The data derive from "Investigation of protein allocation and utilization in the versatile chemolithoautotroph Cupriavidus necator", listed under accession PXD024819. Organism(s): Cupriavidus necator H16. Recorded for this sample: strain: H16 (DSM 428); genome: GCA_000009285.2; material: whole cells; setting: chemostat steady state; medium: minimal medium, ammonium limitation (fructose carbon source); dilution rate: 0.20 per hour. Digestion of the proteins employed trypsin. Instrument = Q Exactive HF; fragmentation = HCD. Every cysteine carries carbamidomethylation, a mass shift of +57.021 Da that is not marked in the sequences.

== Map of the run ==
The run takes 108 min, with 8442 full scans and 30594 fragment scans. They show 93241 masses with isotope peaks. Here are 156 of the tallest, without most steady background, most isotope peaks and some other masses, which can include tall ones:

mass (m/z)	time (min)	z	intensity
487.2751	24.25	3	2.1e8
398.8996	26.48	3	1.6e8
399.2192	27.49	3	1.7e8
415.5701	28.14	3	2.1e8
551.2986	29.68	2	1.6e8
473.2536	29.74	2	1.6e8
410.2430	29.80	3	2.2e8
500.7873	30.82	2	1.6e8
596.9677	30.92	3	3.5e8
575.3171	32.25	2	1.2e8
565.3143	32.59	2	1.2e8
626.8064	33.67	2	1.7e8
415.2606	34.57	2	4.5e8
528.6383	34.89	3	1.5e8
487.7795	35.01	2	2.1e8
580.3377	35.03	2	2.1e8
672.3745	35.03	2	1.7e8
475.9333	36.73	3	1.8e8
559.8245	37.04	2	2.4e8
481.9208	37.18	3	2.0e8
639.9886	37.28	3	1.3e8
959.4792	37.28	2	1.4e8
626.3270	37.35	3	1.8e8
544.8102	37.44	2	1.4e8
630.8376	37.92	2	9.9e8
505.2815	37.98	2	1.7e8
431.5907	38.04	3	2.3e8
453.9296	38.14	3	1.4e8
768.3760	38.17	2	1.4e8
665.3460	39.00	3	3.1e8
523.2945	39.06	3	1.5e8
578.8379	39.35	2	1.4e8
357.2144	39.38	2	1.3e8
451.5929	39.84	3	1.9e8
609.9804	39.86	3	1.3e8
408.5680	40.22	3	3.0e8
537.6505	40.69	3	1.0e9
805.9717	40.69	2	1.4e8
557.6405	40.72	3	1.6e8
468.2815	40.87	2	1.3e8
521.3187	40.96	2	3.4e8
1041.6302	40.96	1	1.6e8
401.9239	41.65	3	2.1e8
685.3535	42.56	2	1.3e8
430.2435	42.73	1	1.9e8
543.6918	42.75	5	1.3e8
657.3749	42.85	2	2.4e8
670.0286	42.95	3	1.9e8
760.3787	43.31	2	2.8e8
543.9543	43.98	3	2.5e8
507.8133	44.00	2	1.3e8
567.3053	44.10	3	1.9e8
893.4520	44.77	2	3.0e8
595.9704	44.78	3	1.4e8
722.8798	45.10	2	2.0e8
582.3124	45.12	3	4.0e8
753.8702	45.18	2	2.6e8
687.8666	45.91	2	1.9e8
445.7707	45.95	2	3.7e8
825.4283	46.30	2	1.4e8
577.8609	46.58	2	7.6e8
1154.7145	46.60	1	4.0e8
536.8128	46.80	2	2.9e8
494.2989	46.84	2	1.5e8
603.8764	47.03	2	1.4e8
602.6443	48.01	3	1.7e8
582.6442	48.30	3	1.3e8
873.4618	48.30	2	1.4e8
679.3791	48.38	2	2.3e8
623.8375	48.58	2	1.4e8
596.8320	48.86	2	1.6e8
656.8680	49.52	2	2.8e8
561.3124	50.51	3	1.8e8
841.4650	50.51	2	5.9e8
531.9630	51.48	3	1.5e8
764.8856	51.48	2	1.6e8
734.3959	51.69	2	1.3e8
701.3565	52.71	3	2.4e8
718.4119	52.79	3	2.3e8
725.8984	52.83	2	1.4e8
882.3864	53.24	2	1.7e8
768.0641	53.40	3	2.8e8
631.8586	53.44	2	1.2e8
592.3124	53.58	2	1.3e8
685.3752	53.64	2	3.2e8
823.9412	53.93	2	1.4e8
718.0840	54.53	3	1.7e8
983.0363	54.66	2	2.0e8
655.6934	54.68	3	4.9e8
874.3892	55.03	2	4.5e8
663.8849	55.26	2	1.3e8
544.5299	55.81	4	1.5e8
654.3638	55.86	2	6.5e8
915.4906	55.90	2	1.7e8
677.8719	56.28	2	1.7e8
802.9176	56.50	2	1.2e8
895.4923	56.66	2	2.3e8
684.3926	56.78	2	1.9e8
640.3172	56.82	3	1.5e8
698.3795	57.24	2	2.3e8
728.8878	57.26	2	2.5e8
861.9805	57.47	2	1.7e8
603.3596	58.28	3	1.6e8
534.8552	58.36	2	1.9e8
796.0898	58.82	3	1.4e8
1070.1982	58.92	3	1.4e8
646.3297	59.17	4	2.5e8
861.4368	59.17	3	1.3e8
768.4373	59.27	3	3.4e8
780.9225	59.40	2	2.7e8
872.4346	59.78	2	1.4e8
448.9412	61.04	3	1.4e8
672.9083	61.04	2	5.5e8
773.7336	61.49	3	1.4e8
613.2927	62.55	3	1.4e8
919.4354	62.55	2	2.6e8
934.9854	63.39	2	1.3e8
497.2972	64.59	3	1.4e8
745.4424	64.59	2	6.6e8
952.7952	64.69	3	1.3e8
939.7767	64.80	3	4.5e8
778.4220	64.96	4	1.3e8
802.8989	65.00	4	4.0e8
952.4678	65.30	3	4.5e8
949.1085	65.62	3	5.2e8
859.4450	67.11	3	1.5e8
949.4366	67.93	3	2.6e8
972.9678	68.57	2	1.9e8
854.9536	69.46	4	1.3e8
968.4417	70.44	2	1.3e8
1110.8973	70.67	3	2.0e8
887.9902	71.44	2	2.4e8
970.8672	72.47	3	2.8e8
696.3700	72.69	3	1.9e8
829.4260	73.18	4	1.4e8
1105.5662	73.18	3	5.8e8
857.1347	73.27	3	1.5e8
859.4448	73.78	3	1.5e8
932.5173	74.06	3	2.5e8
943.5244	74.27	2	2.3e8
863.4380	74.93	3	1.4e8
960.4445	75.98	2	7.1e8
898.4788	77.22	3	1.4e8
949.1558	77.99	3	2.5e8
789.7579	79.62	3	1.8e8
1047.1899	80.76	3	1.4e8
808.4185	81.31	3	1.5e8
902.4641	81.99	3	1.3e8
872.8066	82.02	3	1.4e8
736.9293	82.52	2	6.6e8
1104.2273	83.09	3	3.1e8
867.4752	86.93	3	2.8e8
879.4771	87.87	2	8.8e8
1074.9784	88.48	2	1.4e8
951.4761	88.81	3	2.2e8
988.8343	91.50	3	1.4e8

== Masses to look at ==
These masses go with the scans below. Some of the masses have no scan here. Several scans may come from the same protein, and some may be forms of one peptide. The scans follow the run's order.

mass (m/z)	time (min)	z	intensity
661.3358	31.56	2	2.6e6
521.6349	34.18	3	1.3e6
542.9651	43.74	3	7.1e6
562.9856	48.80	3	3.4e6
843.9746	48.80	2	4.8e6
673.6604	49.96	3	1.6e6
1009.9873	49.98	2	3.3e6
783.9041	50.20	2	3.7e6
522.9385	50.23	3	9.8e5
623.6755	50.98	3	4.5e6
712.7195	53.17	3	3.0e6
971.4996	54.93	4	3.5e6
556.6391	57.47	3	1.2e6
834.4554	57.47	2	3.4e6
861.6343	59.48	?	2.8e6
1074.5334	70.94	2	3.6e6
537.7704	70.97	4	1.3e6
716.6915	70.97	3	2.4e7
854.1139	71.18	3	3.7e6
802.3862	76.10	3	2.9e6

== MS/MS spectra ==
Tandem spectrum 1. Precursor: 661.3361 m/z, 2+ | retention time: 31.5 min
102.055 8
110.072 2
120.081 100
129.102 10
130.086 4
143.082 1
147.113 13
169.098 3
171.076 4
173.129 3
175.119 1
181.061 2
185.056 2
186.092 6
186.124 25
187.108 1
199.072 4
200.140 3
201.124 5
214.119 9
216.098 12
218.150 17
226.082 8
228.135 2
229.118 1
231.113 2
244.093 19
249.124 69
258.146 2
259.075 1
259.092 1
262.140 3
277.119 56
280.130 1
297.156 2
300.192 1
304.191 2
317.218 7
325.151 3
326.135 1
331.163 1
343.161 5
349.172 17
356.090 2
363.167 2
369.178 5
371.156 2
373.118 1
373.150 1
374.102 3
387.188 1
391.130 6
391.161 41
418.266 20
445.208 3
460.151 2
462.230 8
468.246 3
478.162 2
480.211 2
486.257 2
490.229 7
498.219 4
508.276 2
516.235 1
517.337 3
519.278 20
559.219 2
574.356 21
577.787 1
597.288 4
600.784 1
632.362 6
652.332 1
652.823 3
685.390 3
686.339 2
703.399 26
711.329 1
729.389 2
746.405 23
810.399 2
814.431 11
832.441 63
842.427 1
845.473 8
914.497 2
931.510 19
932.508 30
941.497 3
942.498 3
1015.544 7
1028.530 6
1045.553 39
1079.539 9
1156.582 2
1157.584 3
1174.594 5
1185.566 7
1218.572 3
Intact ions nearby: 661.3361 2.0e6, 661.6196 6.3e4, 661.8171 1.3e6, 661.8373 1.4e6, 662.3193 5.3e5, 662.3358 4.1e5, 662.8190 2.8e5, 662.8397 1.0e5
Best match: FENVEEGVTVAK
Confidence in the match: 99%
Annotated peaks:
147.113	y_1
218.150	y_2
317.218	y_3
418.266	y_4
517.337	y_5
574.356	y_6
703.399	y_7
832.441	y_8
931.510	y_9
1045.553	y_10
1174.594	y_11
277.119	b_2
391.161	b_3
490.229	b_4
129.102	y_1-H2O
130.086	y_1-NH3
200.140	y_2-H2O
201.124	y_2-NH3
300.192	y_3-NH3
685.390	y_7-H2O
814.431	y_8-H2O
1028.530	y_10-NH3
1156.582	y_11-H2O
373.150	b_3-H2O
249.124	a_2
363.167	a_3
652.332	p-H2O 2+
652.823	p-NH3 2+
186.124	internal NV-CO
214.119	internal NV
229.118	internal VE
258.146	internal GVT
259.092	internal EE
325.151	internal ENV-H2O
343.161	internal ENV
387.188	internal EGVT
102.055	imm(E)
120.081	imm(F)
Likely also present: NEM[+15.9949]SVNIGISDK, 2+, precursor 661.82. Ions: b_2 244.093, y_2 262.140, y_3 349.172, b_3 391.130, b_4 478.162, y_5 519.278, y_6 632.362, y_7 746.405, y_8 845.473, y_9 932.508, y_10 1079.539

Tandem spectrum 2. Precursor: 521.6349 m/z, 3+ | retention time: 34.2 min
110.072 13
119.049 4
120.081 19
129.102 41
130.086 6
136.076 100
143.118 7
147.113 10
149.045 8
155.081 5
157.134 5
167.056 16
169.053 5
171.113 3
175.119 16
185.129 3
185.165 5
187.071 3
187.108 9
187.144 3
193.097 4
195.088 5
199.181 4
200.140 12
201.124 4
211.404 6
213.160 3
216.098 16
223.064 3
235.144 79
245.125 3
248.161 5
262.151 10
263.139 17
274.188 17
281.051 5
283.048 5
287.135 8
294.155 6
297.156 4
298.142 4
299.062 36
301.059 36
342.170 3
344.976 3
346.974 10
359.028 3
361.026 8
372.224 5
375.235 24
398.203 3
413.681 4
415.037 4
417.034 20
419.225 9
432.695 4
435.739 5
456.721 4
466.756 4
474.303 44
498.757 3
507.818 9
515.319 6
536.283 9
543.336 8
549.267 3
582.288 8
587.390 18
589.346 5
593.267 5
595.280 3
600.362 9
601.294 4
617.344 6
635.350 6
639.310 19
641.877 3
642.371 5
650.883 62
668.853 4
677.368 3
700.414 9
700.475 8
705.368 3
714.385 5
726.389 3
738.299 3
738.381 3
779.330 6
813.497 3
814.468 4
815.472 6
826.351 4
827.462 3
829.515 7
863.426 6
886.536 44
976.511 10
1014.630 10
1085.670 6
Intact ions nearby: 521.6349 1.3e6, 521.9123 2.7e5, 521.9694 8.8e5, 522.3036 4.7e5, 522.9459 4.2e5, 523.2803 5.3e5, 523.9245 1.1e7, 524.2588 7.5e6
Best match: YVTNAKGELIVISR
Confidence in the match: 99%
Annotated peaks:
175.119	y_1
262.151	y_2
375.235	y_3
474.303	y_4
587.390	y_5
700.475	y_6
829.515	y_7
886.536	y_8
1014.630	y_9
507.818	y_9 2+
1085.670	y_10
543.336	y_10 2+
600.362	y_11 2+
650.883	y_12 2+
700.414	y_13 2+
263.139	b_2
549.267	b_5
677.368	b_6
863.426	b_8
976.511	b_9
641.877	y_12-H2O 2+
642.371	b_12-H2O 2+
235.144	a_2
185.165	internal IV-CO
187.071	internal GE
200.140	internal AK
201.124	internal VT
213.160	internal IV
216.098	internal TN
287.135	internal TNA
136.076	imm(Y)

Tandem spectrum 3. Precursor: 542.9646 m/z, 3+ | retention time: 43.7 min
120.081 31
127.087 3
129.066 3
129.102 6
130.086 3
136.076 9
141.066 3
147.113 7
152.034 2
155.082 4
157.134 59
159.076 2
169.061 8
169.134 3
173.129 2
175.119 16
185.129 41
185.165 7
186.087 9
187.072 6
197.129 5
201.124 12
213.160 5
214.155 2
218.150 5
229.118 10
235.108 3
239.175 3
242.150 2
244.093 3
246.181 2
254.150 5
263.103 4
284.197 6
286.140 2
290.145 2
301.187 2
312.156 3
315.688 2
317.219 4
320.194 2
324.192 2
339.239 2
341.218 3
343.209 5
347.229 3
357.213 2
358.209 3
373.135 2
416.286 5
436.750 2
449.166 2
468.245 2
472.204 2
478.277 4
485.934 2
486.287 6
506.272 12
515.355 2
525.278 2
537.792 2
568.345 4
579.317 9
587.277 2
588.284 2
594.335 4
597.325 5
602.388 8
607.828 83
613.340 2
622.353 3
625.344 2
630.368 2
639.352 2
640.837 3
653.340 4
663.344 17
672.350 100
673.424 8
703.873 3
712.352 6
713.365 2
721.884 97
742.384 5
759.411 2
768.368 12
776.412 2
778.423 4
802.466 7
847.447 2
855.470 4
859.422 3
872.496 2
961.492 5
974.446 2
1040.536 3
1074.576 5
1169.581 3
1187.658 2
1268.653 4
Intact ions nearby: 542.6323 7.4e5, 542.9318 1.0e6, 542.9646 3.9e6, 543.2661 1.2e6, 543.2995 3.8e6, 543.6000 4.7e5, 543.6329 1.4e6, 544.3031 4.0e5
Best match: ALVEGGEVIEALRDR
Confidence in the match: 99%
Annotated peaks:
175.119	y_1
290.145	y_2
630.368	y_5
315.688	y_5 2+
759.411	y_6
872.496	y_7
436.750	y_7 2+
486.287	y_8 2+
579.317	y_10 2+
607.828	y_11 2+
672.350	y_12 2+
721.884	y_13 2+
778.423	y_14 2+
185.129	b_2
284.197	b_3
613.340	y_5-NH3
742.384	y_6-NH3
855.470	y_7-NH3
663.344	y_12-H2O 2+
713.365	y_13-NH3 2+
157.134	a_2
159.076	internal EG-CO
169.061	internal EG-H2O
185.165	internal LV-CO
187.072	internal EG
201.124	internal VE-CO
213.160	internal LV
229.118	internal VE
244.093	internal EGG
286.140	internal VEG
373.135	internal EGGE
Likely also present: RSVYFDFDSYTVK, 3+, precursor 542.93. Ions: y_1 147.113, y_2 246.181, b_3 343.209, y_3 347.229, b_4 506.272, y_5 597.325, b_5 653.340, y_6 712.352, b_6 768.368, y_7 859.422, y_8 974.446

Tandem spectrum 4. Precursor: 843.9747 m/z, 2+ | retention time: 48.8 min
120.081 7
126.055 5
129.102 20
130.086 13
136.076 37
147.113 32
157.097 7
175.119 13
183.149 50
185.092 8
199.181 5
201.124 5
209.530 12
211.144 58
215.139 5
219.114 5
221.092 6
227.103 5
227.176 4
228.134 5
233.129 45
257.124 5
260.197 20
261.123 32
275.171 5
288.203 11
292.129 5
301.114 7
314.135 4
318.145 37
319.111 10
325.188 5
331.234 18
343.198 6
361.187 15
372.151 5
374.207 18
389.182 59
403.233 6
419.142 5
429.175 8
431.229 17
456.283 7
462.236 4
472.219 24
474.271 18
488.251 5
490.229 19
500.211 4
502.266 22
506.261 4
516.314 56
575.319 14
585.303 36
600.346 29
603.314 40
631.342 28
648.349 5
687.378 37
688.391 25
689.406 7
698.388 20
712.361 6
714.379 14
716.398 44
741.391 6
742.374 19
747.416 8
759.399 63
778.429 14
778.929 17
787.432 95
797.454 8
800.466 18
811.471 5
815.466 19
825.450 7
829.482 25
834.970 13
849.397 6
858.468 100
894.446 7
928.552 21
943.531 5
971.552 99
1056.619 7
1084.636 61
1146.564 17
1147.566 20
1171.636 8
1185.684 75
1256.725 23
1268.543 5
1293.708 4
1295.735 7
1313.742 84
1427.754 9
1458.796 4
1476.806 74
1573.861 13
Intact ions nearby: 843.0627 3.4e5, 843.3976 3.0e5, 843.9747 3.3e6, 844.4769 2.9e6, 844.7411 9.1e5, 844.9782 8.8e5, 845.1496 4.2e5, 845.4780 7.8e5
Best match: IPYGATLLVQDGQAIK
Confidence in the match: 99%
Annotated peaks:
147.113	y_1
260.197	y_2
331.234	y_3
516.314	y_5
631.342	y_6
759.399	y_7
858.468	y_8
971.552	y_9
1084.636	y_10
1185.684	y_11
1256.725	y_12
1313.742	y_13
1476.806	y_14
1573.861	y_15
787.432	y_15 2+
211.144	b_2
374.207	b_3
431.229	b_4
502.266	b_5
603.314	b_6
716.398	b_7
829.482	b_8
928.552	b_9
1056.619	b_10
1171.636	b_11
1427.754	b_14
129.102	y_1-H2O
130.086	y_1-NH3
741.391	y_7-H2O
742.374	y_7-NH3
1295.735	y_13-H2O
1458.796	y_14-H2O
778.429	y_15-H2O 2+
585.303	b_6-H2O
698.388	b_7-H2O
811.471	b_8-H2O
183.149	a_2
403.233	a_4
474.271	a_5
575.319	a_6
834.970	p-H2O 2+
199.181	internal LL-CO
215.139	internal TL
221.092	internal YG
227.176	internal LL
228.134	internal VQ
233.129	internal PY-CO
257.124	internal GQA
261.123	internal PY
292.129	internal YGA
301.114	internal QDG
318.145	internal PYG
343.198	internal GATL
372.151	internal DGQA
389.182	internal PYGA
429.175	internal QDGQ
490.229	internal PYGAT
136.076	imm(Y)
778.929	y_15-H2O 2+ isotope

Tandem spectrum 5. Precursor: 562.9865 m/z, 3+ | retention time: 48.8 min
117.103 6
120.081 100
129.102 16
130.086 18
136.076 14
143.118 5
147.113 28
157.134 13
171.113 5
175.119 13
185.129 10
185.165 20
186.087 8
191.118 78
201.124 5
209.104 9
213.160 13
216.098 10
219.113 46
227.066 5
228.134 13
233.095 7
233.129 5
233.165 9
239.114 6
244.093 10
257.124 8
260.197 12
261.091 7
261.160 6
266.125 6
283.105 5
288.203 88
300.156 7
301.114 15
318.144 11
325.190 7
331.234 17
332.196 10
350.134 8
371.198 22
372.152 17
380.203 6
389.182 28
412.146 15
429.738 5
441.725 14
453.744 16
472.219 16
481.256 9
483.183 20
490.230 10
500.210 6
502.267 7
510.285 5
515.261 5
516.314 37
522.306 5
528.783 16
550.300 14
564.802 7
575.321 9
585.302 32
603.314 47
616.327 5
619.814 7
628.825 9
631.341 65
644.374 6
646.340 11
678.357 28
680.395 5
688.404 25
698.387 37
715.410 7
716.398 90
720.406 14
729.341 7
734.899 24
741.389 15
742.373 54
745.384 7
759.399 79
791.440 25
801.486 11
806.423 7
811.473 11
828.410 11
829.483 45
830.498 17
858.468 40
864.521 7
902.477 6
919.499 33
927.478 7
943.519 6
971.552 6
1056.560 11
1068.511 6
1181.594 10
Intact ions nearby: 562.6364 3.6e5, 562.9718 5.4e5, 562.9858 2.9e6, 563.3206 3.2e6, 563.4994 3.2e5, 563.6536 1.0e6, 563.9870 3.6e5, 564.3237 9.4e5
Same neutral mass as scan 4, in a different charge state and at about the same time. The peaks in common include scan 4's y_1, y_2, y_3, y_5, y_6, y_7, y_8 and y_9.
Best match: IPYGATLLVQDGQAIK
Confidence in the match: 99%
Annotated peaks:
147.113	y_1
260.197	y_2
331.234	y_3
516.314	y_5
631.341	y_6
759.399	y_7
380.203	y_7 2+
858.468	y_8
429.738	y_8 2+
971.552	y_9
502.267	b_5
603.314	b_6
716.398	b_7
829.483	b_8
129.102	y_1-H2O
130.086	y_1-NH3
741.389	y_7-H2O
742.373	y_7-NH3
371.198	y_7-H2O 2+
585.302	b_6-H2O
698.387	b_7-H2O
811.473	b_8-H2O
575.321	a_6
688.404	a_7
801.486	a_8
257.124	internal GQA
301.114	internal QDG
318.144	internal PYG
372.152	internal DGQA
389.182	internal PYGA
490.230	internal PYGAT
136.076	imm(Y)

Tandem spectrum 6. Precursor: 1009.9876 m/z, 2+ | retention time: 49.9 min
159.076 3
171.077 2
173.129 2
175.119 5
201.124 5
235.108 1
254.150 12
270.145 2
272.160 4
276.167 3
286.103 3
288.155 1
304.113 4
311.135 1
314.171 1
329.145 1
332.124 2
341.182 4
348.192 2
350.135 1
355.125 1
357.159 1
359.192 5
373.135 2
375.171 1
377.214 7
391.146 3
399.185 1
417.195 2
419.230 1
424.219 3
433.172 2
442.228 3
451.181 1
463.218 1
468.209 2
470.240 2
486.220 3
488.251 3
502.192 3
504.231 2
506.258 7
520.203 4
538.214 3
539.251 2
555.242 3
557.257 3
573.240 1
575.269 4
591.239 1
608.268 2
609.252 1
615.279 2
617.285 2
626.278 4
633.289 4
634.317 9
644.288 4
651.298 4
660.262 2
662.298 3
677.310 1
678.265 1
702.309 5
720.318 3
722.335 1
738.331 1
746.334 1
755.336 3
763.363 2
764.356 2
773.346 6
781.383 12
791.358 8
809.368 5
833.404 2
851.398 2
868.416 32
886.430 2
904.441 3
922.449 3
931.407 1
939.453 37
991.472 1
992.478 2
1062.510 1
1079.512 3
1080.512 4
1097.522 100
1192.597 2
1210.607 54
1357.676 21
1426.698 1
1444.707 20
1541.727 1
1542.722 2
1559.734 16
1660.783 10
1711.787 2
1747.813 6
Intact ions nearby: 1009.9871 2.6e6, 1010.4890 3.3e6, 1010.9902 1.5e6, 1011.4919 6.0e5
Best match: ASLSTDSFISAASFQETTR
Confidence in the match: 99%
Annotated peaks:
175.119	y_1
276.167	y_2
377.214	y_3
506.258	y_4
634.317	y_5
781.383	y_6
868.416	y_7
939.453	y_8
1097.522	y_10
1210.607	y_11
1357.676	y_12
1444.707	y_13
1559.734	y_14
1660.783	y_15
1747.813	y_16
159.076	b_2
272.160	b_3
359.192	b_4
575.269	b_6
662.298	b_7
809.368	b_8
922.449	b_9
1080.512	b_11
488.251	y_4-H2O
617.285	y_5-NH3
764.356	y_6-NH3
992.478	y_9-H2O
1079.512	y_10-H2O
1192.597	y_11-H2O
1426.698	y_13-H2O
1541.727	y_14-H2O
254.150	b_3-H2O
341.182	b_4-H2O
442.228	b_5-H2O
557.257	b_6-H2O
644.288	b_7-H2O
791.358	b_8-H2O
904.441	b_9-H2O
991.472	b_10-H2O
1062.510	b_11-H2O
173.129	internal SL-CO
201.124	internal SL
235.108	internal SF
270.145	internal SLS-H2O
286.103	internal STD-H2O
288.155	internal SLS
304.113	internal STD
332.124	internal DSF-H2O
348.192	internal SFI
350.135	internal DSF
391.146	internal STDS
417.195	internal LSTD
419.230	internal FISA
451.181	internal TDSF
463.218	internal DSFI
1542.722	y_14-H2O isotope

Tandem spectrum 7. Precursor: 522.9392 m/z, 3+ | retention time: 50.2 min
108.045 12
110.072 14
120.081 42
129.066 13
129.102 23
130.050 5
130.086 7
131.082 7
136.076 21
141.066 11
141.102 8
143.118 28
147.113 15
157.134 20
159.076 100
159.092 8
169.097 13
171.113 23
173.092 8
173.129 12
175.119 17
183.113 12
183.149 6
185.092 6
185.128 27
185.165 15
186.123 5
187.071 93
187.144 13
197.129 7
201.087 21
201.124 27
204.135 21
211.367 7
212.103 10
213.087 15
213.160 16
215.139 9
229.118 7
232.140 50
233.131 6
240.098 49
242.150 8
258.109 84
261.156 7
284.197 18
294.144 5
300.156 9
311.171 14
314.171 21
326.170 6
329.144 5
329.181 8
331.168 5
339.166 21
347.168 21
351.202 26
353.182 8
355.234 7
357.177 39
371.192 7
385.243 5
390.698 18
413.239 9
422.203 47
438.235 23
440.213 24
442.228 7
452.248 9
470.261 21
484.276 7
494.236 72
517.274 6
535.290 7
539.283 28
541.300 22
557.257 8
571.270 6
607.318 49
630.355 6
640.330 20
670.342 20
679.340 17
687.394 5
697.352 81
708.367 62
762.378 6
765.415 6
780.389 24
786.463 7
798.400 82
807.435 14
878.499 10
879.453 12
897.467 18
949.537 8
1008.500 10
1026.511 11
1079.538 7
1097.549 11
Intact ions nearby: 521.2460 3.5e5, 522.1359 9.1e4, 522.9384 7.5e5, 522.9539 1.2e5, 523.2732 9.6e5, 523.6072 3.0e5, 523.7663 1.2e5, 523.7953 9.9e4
Best match: DAAVLAEVTGTTSFGK
Confidence in the match: 99%
Annotated peaks:
147.113	y_1
204.135	y_2
351.202	y_3
438.235	y_4
539.283	y_5
640.330	y_6
697.352	y_7
798.400	y_8
897.467	y_9
1026.511	y_10
1097.549	y_11
187.071	b_2
258.109	b_3
357.177	b_4
470.261	b_5
541.300	b_6
670.342	b_7
129.102	y_1-H2O
130.086	y_1-NH3
186.123	y_2-H2O
679.340	y_7-H2O
780.389	y_8-H2O
390.698	y_8-H2O 2+
879.453	y_9-H2O
1008.500	y_10-H2O
1079.538	y_11-H2O
240.098	b_3-H2O
339.166	b_4-H2O
452.248	b_5-H2O
159.076	a_2
329.181	a_4
143.118	internal AV-CO
157.134	internal LA-CO
171.113	internal AV
173.092	internal AE-CO
173.129	internal VT-CO
183.113	internal VT-H2O
185.128	internal LA
185.165	internal VL-CO
201.087	internal AE
201.124	internal VT
213.160	internal VL
229.118	internal EV
242.150	internal AAV
284.197	internal AVL
300.156	internal AEV
314.171	internal LAE
355.234	internal AAVL
413.239	internal VLAE
120.081	imm(F)

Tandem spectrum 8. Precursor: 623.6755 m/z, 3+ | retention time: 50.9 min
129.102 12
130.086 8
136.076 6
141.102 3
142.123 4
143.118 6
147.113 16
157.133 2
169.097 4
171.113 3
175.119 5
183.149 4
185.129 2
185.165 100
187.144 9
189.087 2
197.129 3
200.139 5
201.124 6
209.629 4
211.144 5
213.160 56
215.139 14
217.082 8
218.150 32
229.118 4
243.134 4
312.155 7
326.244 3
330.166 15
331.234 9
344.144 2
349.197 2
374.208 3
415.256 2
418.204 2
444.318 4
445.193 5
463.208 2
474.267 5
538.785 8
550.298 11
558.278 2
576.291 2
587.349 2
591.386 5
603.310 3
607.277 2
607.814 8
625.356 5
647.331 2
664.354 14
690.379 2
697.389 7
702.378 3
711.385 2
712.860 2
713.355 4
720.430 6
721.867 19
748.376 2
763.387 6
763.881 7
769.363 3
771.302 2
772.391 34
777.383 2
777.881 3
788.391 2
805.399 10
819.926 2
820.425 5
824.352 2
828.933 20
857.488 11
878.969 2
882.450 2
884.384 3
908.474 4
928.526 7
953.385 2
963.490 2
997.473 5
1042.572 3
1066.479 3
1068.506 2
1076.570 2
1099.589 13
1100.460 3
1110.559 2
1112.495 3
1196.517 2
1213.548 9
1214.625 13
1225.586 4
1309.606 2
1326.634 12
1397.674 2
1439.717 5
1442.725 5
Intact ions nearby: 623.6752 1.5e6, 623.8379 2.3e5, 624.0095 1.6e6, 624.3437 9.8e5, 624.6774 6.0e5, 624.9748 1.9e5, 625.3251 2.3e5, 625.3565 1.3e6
Best match: LVITDLDGNAHEFLIAK
Confidence in the match: 99%
Annotated peaks:
147.113	y_1
218.150	y_2
331.234	y_3
444.318	y_4
591.386	y_5
720.430	y_6
857.488	y_7
928.526	y_8
1042.572	y_9
1099.589	y_10
550.298	y_10 2+
1214.625	y_11
607.814	y_11 2+
664.354	y_12 2+
1442.725	y_13
721.867	y_13 2+
772.391	y_14 2+
828.933	y_15 2+
213.160	b_2
326.244	b_3
713.355	b_13 2+
129.102	y_1-H2O
130.086	y_1-NH3
200.139	y_2-H2O
201.124	y_2-NH3
712.860	y_13-H2O 2+
763.387	y_14-H2O 2+
763.881	y_14-NH3 2+
819.926	y_15-H2O 2+
820.425	y_15-NH3 2+
185.165	a_2
157.133	internal IA-CO
185.129	internal IA
187.144	internal IT-CO
189.087	internal TD-CO
197.129	internal IT-H2O
215.139	internal IT
217.082	internal TD
229.118	internal DL
312.155	internal ITD-H2O
330.166	internal ITD
344.144	internal DLD
445.193	internal TDLD

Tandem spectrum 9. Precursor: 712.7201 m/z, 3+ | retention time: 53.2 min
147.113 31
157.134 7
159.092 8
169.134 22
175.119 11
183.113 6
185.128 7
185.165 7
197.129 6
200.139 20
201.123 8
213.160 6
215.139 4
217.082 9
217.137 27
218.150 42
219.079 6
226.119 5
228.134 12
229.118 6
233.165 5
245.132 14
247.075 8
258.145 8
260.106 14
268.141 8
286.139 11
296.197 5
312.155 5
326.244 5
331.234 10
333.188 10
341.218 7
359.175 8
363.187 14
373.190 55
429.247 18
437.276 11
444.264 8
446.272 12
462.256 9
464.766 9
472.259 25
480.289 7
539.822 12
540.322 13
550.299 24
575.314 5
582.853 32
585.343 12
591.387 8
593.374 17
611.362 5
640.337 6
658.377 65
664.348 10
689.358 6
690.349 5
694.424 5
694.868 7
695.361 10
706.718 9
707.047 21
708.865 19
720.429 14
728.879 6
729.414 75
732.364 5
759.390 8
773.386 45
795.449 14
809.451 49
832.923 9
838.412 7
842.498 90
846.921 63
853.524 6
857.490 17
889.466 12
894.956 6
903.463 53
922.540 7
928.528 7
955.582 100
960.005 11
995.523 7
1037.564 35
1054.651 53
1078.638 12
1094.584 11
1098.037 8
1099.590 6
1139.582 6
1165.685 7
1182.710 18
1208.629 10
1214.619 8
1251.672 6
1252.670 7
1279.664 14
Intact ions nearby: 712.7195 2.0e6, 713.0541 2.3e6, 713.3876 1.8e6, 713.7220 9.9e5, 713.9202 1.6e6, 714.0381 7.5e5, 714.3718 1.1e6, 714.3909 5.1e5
Relative to scan 8, the neutral mass is about 267.13 Da heavier. Shared peaks include scan 8's y_5, y_6, y_7, y_8, y_10, y_10 2+, y_11 and y_12 2+. Shifted by that mass, divided by the ion's charge: that scan's b_2 to 480.289 (b_4 here), b_3 to 593.374 (b_5 here), b_13 2+ to 846.921 (b_15 2+ here).
Best match: [-17.0265]-QRLVITDLDGNAHEFLIAK
Confidence in the match: 99%
Annotated peaks:
147.113	y_1
218.150	y_2
331.234	y_3
591.387	y_5
296.197	y_5 2+
720.429	y_6
857.490	y_7
429.247	y_7 2+
928.528	y_8
464.766	y_8 2+
1099.590	y_10
550.299	y_10 2+
1214.619	y_11
664.348	y_12 2+
268.141	b_2
480.289	b_4
593.374	b_5
694.424	b_6
809.451	b_7
922.540	b_8
1037.564	b_9
1094.584	b_10
1208.629	b_11
1279.664	b_12
640.337	b_12 2+
708.865	b_13 2+
773.386	b_14 2+
846.921	b_15 2+
903.463	b_16 2+
960.005	b_17 2+
995.523	b_18 2+
200.139	y_2-H2O
201.123	y_2-NH3
838.412	b_15-NH3 2+
894.956	b_16-NH3 2+
1251.672	a_12
706.718	p-H2O 3+
707.047	p-NH3 3+
286.139	internal LDG
326.244	internal LVI
1252.670	a_12 isotope
Likely also present: SEM[+15.9949]CLILESLGIPVEVHHHEVAGQGQNEIGTR, 5+, precursor 711.95. Ions: y_1 175.119, b_2 217.082, y_3 333.188, y_4 446.272, y_5 575.314, y_6 689.358

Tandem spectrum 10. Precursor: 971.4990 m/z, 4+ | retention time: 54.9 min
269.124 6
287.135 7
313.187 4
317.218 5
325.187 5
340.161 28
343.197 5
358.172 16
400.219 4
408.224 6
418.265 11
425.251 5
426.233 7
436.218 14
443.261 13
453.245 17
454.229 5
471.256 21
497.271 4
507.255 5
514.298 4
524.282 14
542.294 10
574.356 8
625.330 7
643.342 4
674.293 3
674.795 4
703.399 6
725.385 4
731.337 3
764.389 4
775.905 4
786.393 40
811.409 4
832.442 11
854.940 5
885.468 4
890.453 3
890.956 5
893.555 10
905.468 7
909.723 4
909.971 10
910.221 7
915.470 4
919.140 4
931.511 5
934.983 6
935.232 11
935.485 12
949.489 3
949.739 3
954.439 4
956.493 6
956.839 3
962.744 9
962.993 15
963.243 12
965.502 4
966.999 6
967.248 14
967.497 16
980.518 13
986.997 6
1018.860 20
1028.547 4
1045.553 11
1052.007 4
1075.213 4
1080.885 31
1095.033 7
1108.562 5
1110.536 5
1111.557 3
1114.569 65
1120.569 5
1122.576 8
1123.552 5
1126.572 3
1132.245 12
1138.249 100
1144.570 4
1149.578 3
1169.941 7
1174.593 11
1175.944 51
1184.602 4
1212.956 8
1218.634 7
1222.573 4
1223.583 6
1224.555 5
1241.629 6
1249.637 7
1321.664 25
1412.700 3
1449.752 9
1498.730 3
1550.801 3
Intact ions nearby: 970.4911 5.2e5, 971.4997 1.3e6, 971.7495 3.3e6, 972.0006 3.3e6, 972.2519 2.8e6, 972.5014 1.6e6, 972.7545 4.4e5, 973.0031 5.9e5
Against scan 1, this peptide measures about 2561.31 Da heavier. Recurring here: scan 1's y_3, y_4, y_6, y_7, y_8, y_9, y_10 and y_11.
Best match: AGTQLATWDALTRPIVSEYTGTTKFENVEEGVTVAK
Confidence in the match: 99%
Annotated peaks:
317.218	y_3
418.265	y_4
574.356	y_6
703.399	y_7
832.442	y_8
931.511	y_9
1045.553	y_10
1174.593	y_11
1321.664	y_12
1449.752	y_13
725.385	y_13 2+
1550.801	y_14
775.905	y_14 2+
854.940	y_16 2+
905.468	y_17 2+
986.997	y_18 2+
1095.033	y_20 2+
1144.570	y_21 2+
1249.637	y_23 2+
885.468	y_24 3+
919.140	y_25 3+
956.839	y_26 3+
980.518	y_27 3+
1018.860	y_28 3+
1080.885	y_29 3+
1114.569	y_30 3+
1138.249	y_31 3+
1175.944	y_32 3+
1218.634	y_33 3+
358.172	b_4
471.256	b_5
542.294	b_6
643.342	b_7
343.197	y_7-H2O 2+
340.161	b_4-H2O
453.245	b_5-H2O
454.229	b_5-NH3
524.282	b_6-H2O
625.330	b_7-H2O
811.409	b_8-H2O
443.261	a_5
514.298	a_6
966.999	p-H2O 4+
967.248	p-NH3 4+
269.124	internal GTQ-H2O
287.135	internal GTQ
313.187	internal QLA
400.219	internal GTQL
967.497	p-NH3 4+ isotope

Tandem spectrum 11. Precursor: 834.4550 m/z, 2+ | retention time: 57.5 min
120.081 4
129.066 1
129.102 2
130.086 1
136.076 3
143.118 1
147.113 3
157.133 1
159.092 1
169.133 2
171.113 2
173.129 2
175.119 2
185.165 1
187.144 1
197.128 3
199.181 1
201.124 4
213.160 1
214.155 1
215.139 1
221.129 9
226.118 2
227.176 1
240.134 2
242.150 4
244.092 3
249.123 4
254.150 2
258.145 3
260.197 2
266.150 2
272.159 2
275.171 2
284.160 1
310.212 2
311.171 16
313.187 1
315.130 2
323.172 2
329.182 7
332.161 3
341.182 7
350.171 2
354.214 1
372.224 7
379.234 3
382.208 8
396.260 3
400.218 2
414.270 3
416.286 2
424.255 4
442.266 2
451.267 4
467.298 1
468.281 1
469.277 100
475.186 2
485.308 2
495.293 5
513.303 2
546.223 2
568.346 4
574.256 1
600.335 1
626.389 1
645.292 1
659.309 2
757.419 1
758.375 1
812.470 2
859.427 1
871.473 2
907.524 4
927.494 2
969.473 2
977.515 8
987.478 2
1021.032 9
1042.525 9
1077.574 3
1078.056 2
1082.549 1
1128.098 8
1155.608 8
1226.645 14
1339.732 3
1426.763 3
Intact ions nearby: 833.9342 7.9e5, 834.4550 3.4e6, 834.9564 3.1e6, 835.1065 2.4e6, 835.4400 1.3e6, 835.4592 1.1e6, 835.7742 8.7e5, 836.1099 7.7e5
Best match: AGISIAIDDMLVPPQK
Confidence in the match: 99%
Annotated peaks:
147.113	y_1
275.171	y_2
372.224	y_3
469.277	y_4
568.346	y_5
812.470	y_7
927.494	y_8
1042.525	y_9
1155.608	y_10
1226.645	y_11
1339.732	y_12
1426.763	y_13
129.066	b_2
242.150	b_3
329.182	b_4
442.266	b_5
513.303	b_6
626.389	b_7
987.478	b_10
129.102	y_1-H2O
130.086	y_1-NH3
258.145	y_2-NH3
354.214	y_3-H2O
451.267	y_4-H2O
311.171	b_4-H2O
424.255	b_5-H2O
495.293	b_6-H2O
969.473	b_10-H2O
1082.549	b_11-H2O
214.155	a_3
414.270	a_5
485.308	a_6
143.118	internal GI-CO
169.133	internal VP-CO
171.113	internal GI
173.129	internal IS-CO
185.165	internal LV-CO
197.128	internal VP
201.124	internal IS
213.160	internal LV
226.118	internal PQ
254.150	internal SIA-H2O
272.159	internal SIA
310.212	internal LVP
323.172	internal PPQ
475.186	internal IDDM

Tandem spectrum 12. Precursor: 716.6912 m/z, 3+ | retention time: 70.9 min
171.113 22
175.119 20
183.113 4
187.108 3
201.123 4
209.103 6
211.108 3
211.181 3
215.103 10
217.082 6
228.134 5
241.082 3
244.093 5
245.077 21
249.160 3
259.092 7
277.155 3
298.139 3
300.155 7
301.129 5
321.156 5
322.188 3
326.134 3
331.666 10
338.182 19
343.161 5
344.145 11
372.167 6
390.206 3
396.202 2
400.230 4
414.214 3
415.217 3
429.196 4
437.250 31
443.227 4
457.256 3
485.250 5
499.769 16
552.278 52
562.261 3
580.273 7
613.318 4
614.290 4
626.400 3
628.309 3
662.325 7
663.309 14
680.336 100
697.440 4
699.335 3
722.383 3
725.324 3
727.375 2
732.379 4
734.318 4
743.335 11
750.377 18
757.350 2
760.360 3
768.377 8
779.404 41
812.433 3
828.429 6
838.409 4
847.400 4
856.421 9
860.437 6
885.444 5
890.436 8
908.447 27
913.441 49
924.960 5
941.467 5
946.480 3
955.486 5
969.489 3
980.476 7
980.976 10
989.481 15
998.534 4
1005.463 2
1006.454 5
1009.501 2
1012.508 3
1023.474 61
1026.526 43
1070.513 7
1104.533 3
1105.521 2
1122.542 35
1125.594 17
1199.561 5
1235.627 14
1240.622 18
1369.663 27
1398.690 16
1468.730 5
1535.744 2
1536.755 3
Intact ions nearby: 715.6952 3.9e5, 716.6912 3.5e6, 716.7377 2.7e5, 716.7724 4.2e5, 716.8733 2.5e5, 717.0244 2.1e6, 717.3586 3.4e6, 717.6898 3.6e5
Best match: GIEELAHYIVDEVQDVYR
Confidence in the match: 99%
Annotated peaks:
175.119	y_1
338.182	y_2
437.250	y_3
552.278	y_4
680.336	y_5
779.404	y_6
390.206	y_6 2+
908.447	y_7
1023.474	y_8
1122.542	y_9
1235.627	y_10
1398.690	y_11
1535.744	y_12
768.377	y_12 2+
860.437	y_14 2+
924.960	y_15 2+
989.481	y_16 2+
171.113	b_2
300.155	b_3
429.196	b_4
613.318	b_6
750.377	b_7
913.441	b_8
1026.526	b_9
1125.594	b_10
1240.622	b_11
1369.663	b_12
1468.730	b_13
321.156	y_2-NH3
662.325	y_5-H2O
663.309	y_5-NH3
331.666	y_5-H2O 2+
890.436	y_7-H2O
1005.463	y_8-H2O
1006.454	y_8-NH3
1104.533	y_9-H2O
1105.521	y_9-NH3
980.476	y_16-H2O 2+
980.976	y_16-NH3 2+
847.400	b_15-H2O 2+
722.383	a_7
885.444	a_8
998.534	a_9
187.108	internal VD-CO
209.103	internal AH
215.103	internal VD
217.082	internal DE-CO
228.134	internal VQ
241.082	internal EE-H2O
244.093	internal QD
245.077	internal DE
249.160	internal YI-CO
259.092	internal EE
277.155	internal YI
301.129	internal HY
322.188	internal LAH
326.134	internal VDE-H2O
343.161	internal VQD
344.145	internal VDE
372.167	internal AHY
414.214	internal HYI
485.250	internal LAHY
1536.755	y_12 isotope

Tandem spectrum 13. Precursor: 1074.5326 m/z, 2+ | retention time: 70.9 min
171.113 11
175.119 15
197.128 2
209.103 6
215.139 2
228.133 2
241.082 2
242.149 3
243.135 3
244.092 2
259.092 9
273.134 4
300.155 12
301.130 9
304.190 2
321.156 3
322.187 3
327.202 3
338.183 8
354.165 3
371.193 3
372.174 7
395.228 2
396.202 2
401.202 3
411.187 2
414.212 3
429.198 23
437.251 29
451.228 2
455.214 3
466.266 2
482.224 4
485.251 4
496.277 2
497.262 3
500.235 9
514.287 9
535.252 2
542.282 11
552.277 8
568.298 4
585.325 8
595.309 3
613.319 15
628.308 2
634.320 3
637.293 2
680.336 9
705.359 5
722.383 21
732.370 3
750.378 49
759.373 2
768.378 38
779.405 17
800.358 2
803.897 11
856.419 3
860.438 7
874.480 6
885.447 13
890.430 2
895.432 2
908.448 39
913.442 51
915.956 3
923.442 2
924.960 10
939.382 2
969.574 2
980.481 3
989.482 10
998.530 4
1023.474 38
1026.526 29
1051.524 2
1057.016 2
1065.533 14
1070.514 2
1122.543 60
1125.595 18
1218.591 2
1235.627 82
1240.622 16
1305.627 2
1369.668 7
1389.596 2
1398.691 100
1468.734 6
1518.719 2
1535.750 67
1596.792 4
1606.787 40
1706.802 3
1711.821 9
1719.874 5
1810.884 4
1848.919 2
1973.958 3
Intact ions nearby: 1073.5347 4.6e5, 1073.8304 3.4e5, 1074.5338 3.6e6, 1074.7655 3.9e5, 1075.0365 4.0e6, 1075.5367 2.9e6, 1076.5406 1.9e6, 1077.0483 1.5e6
Same neutral mass as scan 12, at another charge and at about the same time. Recurring here: scan 12's y_9, y_10, y_11, y_12, y_12 2+, y_14 2+, y_15 2+ and y_16 2+.
Best match: GIEELAHYIVDEVQDVYR
Confidence in the match: 99%
Annotated peaks:
175.119	y_1
338.183	y_2
437.251	y_3
552.277	y_4
680.336	y_5
779.405	y_6
908.448	y_7
1023.474	y_8
1122.543	y_9
1235.627	y_10
1398.691	y_11
1535.750	y_12
768.378	y_12 2+
1606.787	y_13
803.897	y_13 2+
1719.874	y_14
860.438	y_14 2+
1848.919	y_15
924.960	y_15 2+
989.482	y_16 2+
171.113	b_2
300.155	b_3
429.198	b_4
542.282	b_5
613.319	b_6
750.378	b_7
913.442	b_8
1026.526	b_9
1125.595	b_10
1240.622	b_11
1369.668	b_12
1468.734	b_13
1596.792	b_14
1711.821	b_15
856.419	b_15 2+
1810.884	b_16
1973.958	b_17
321.156	y_2-NH3
535.252	y_4-NH3
890.430	y_7-H2O
1218.591	y_10-NH3
1518.719	y_12-NH3
759.373	y_12-H2O 2+
915.956	y_15-H2O 2+
980.481	y_16-H2O 2+
411.187	b_4-H2O
595.309	b_6-H2O
732.370	b_7-H2O
895.432	b_8-H2O
401.202	a_4
514.287	a_5
585.325	a_6
722.383	a_7
885.447	a_8
998.530	a_9
1065.533	p-H2O 2+
209.103	internal AH
215.139	internal IE-CO
228.133	internal VQ
241.082	internal EE-H2O
243.135	internal IE
244.092	internal QD
259.092	internal EE
273.134	internal HY-CO
301.130	internal HY
322.187	internal LAH
354.165	internal IEE-H2O
372.174	internal IEE
414.212	internal HYI
451.228	internal ELAH
485.251	internal LAHY

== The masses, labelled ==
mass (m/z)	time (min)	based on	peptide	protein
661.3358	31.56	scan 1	FENVEEGVTVAK	rpoC
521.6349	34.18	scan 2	YVTNAKGELIVISR	rpoC
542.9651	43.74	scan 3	ALVEGGEVIEALRDR	rpoC
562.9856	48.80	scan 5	IPYGATLLVQDGQAIK	rpoC
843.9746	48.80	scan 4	IPYGATLLVQDGQAIK	rpoC
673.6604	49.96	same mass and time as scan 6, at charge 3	ASLSTDSFISAASFQETTR	rpoC
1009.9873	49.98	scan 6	ASLSTDSFISAASFQETTR	rpoC
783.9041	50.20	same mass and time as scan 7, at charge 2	DAAVLAEVTGTTSFGK	rpoC
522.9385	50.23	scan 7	DAAVLAEVTGTTSFGK	rpoC
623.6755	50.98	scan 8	LVITDLDGNAHEFLIAK	rpoC
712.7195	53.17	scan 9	[-17.0265]-QRLVITDLDGNAHEFLIAK	rpoC
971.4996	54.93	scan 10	AGTQLATWDALTRPIVSEYTGTTKFENVEEGVTVAK	rpoC
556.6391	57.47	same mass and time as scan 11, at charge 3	AGISIAIDDMLVPPQK	rpoC
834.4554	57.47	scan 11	AGISIAIDDMLVPPQK	rpoC
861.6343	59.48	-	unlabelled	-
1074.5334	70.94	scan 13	GIEELAHYIVDEVQDVYR	rpoC
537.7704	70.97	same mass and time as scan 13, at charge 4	GIEELAHYIVDEVQDVYR	rpoC
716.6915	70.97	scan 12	GIEELAHYIVDEVQDVYR	rpoC
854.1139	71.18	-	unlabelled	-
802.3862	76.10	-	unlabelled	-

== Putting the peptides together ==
- Scans 1, 2, 3, 4, 5, 6, 7, 8, 9, 10, 11, 12 and 13: 11 peptides of DNA-directed RNA polymerase subunit beta' (rpoC, Q0K607). These scans cover residues 641-656, 830-844, 972-985, 1004-1055, 1159-1174, 1180-1198, 1231-1248 and 1318-1336 of its 1415 residues.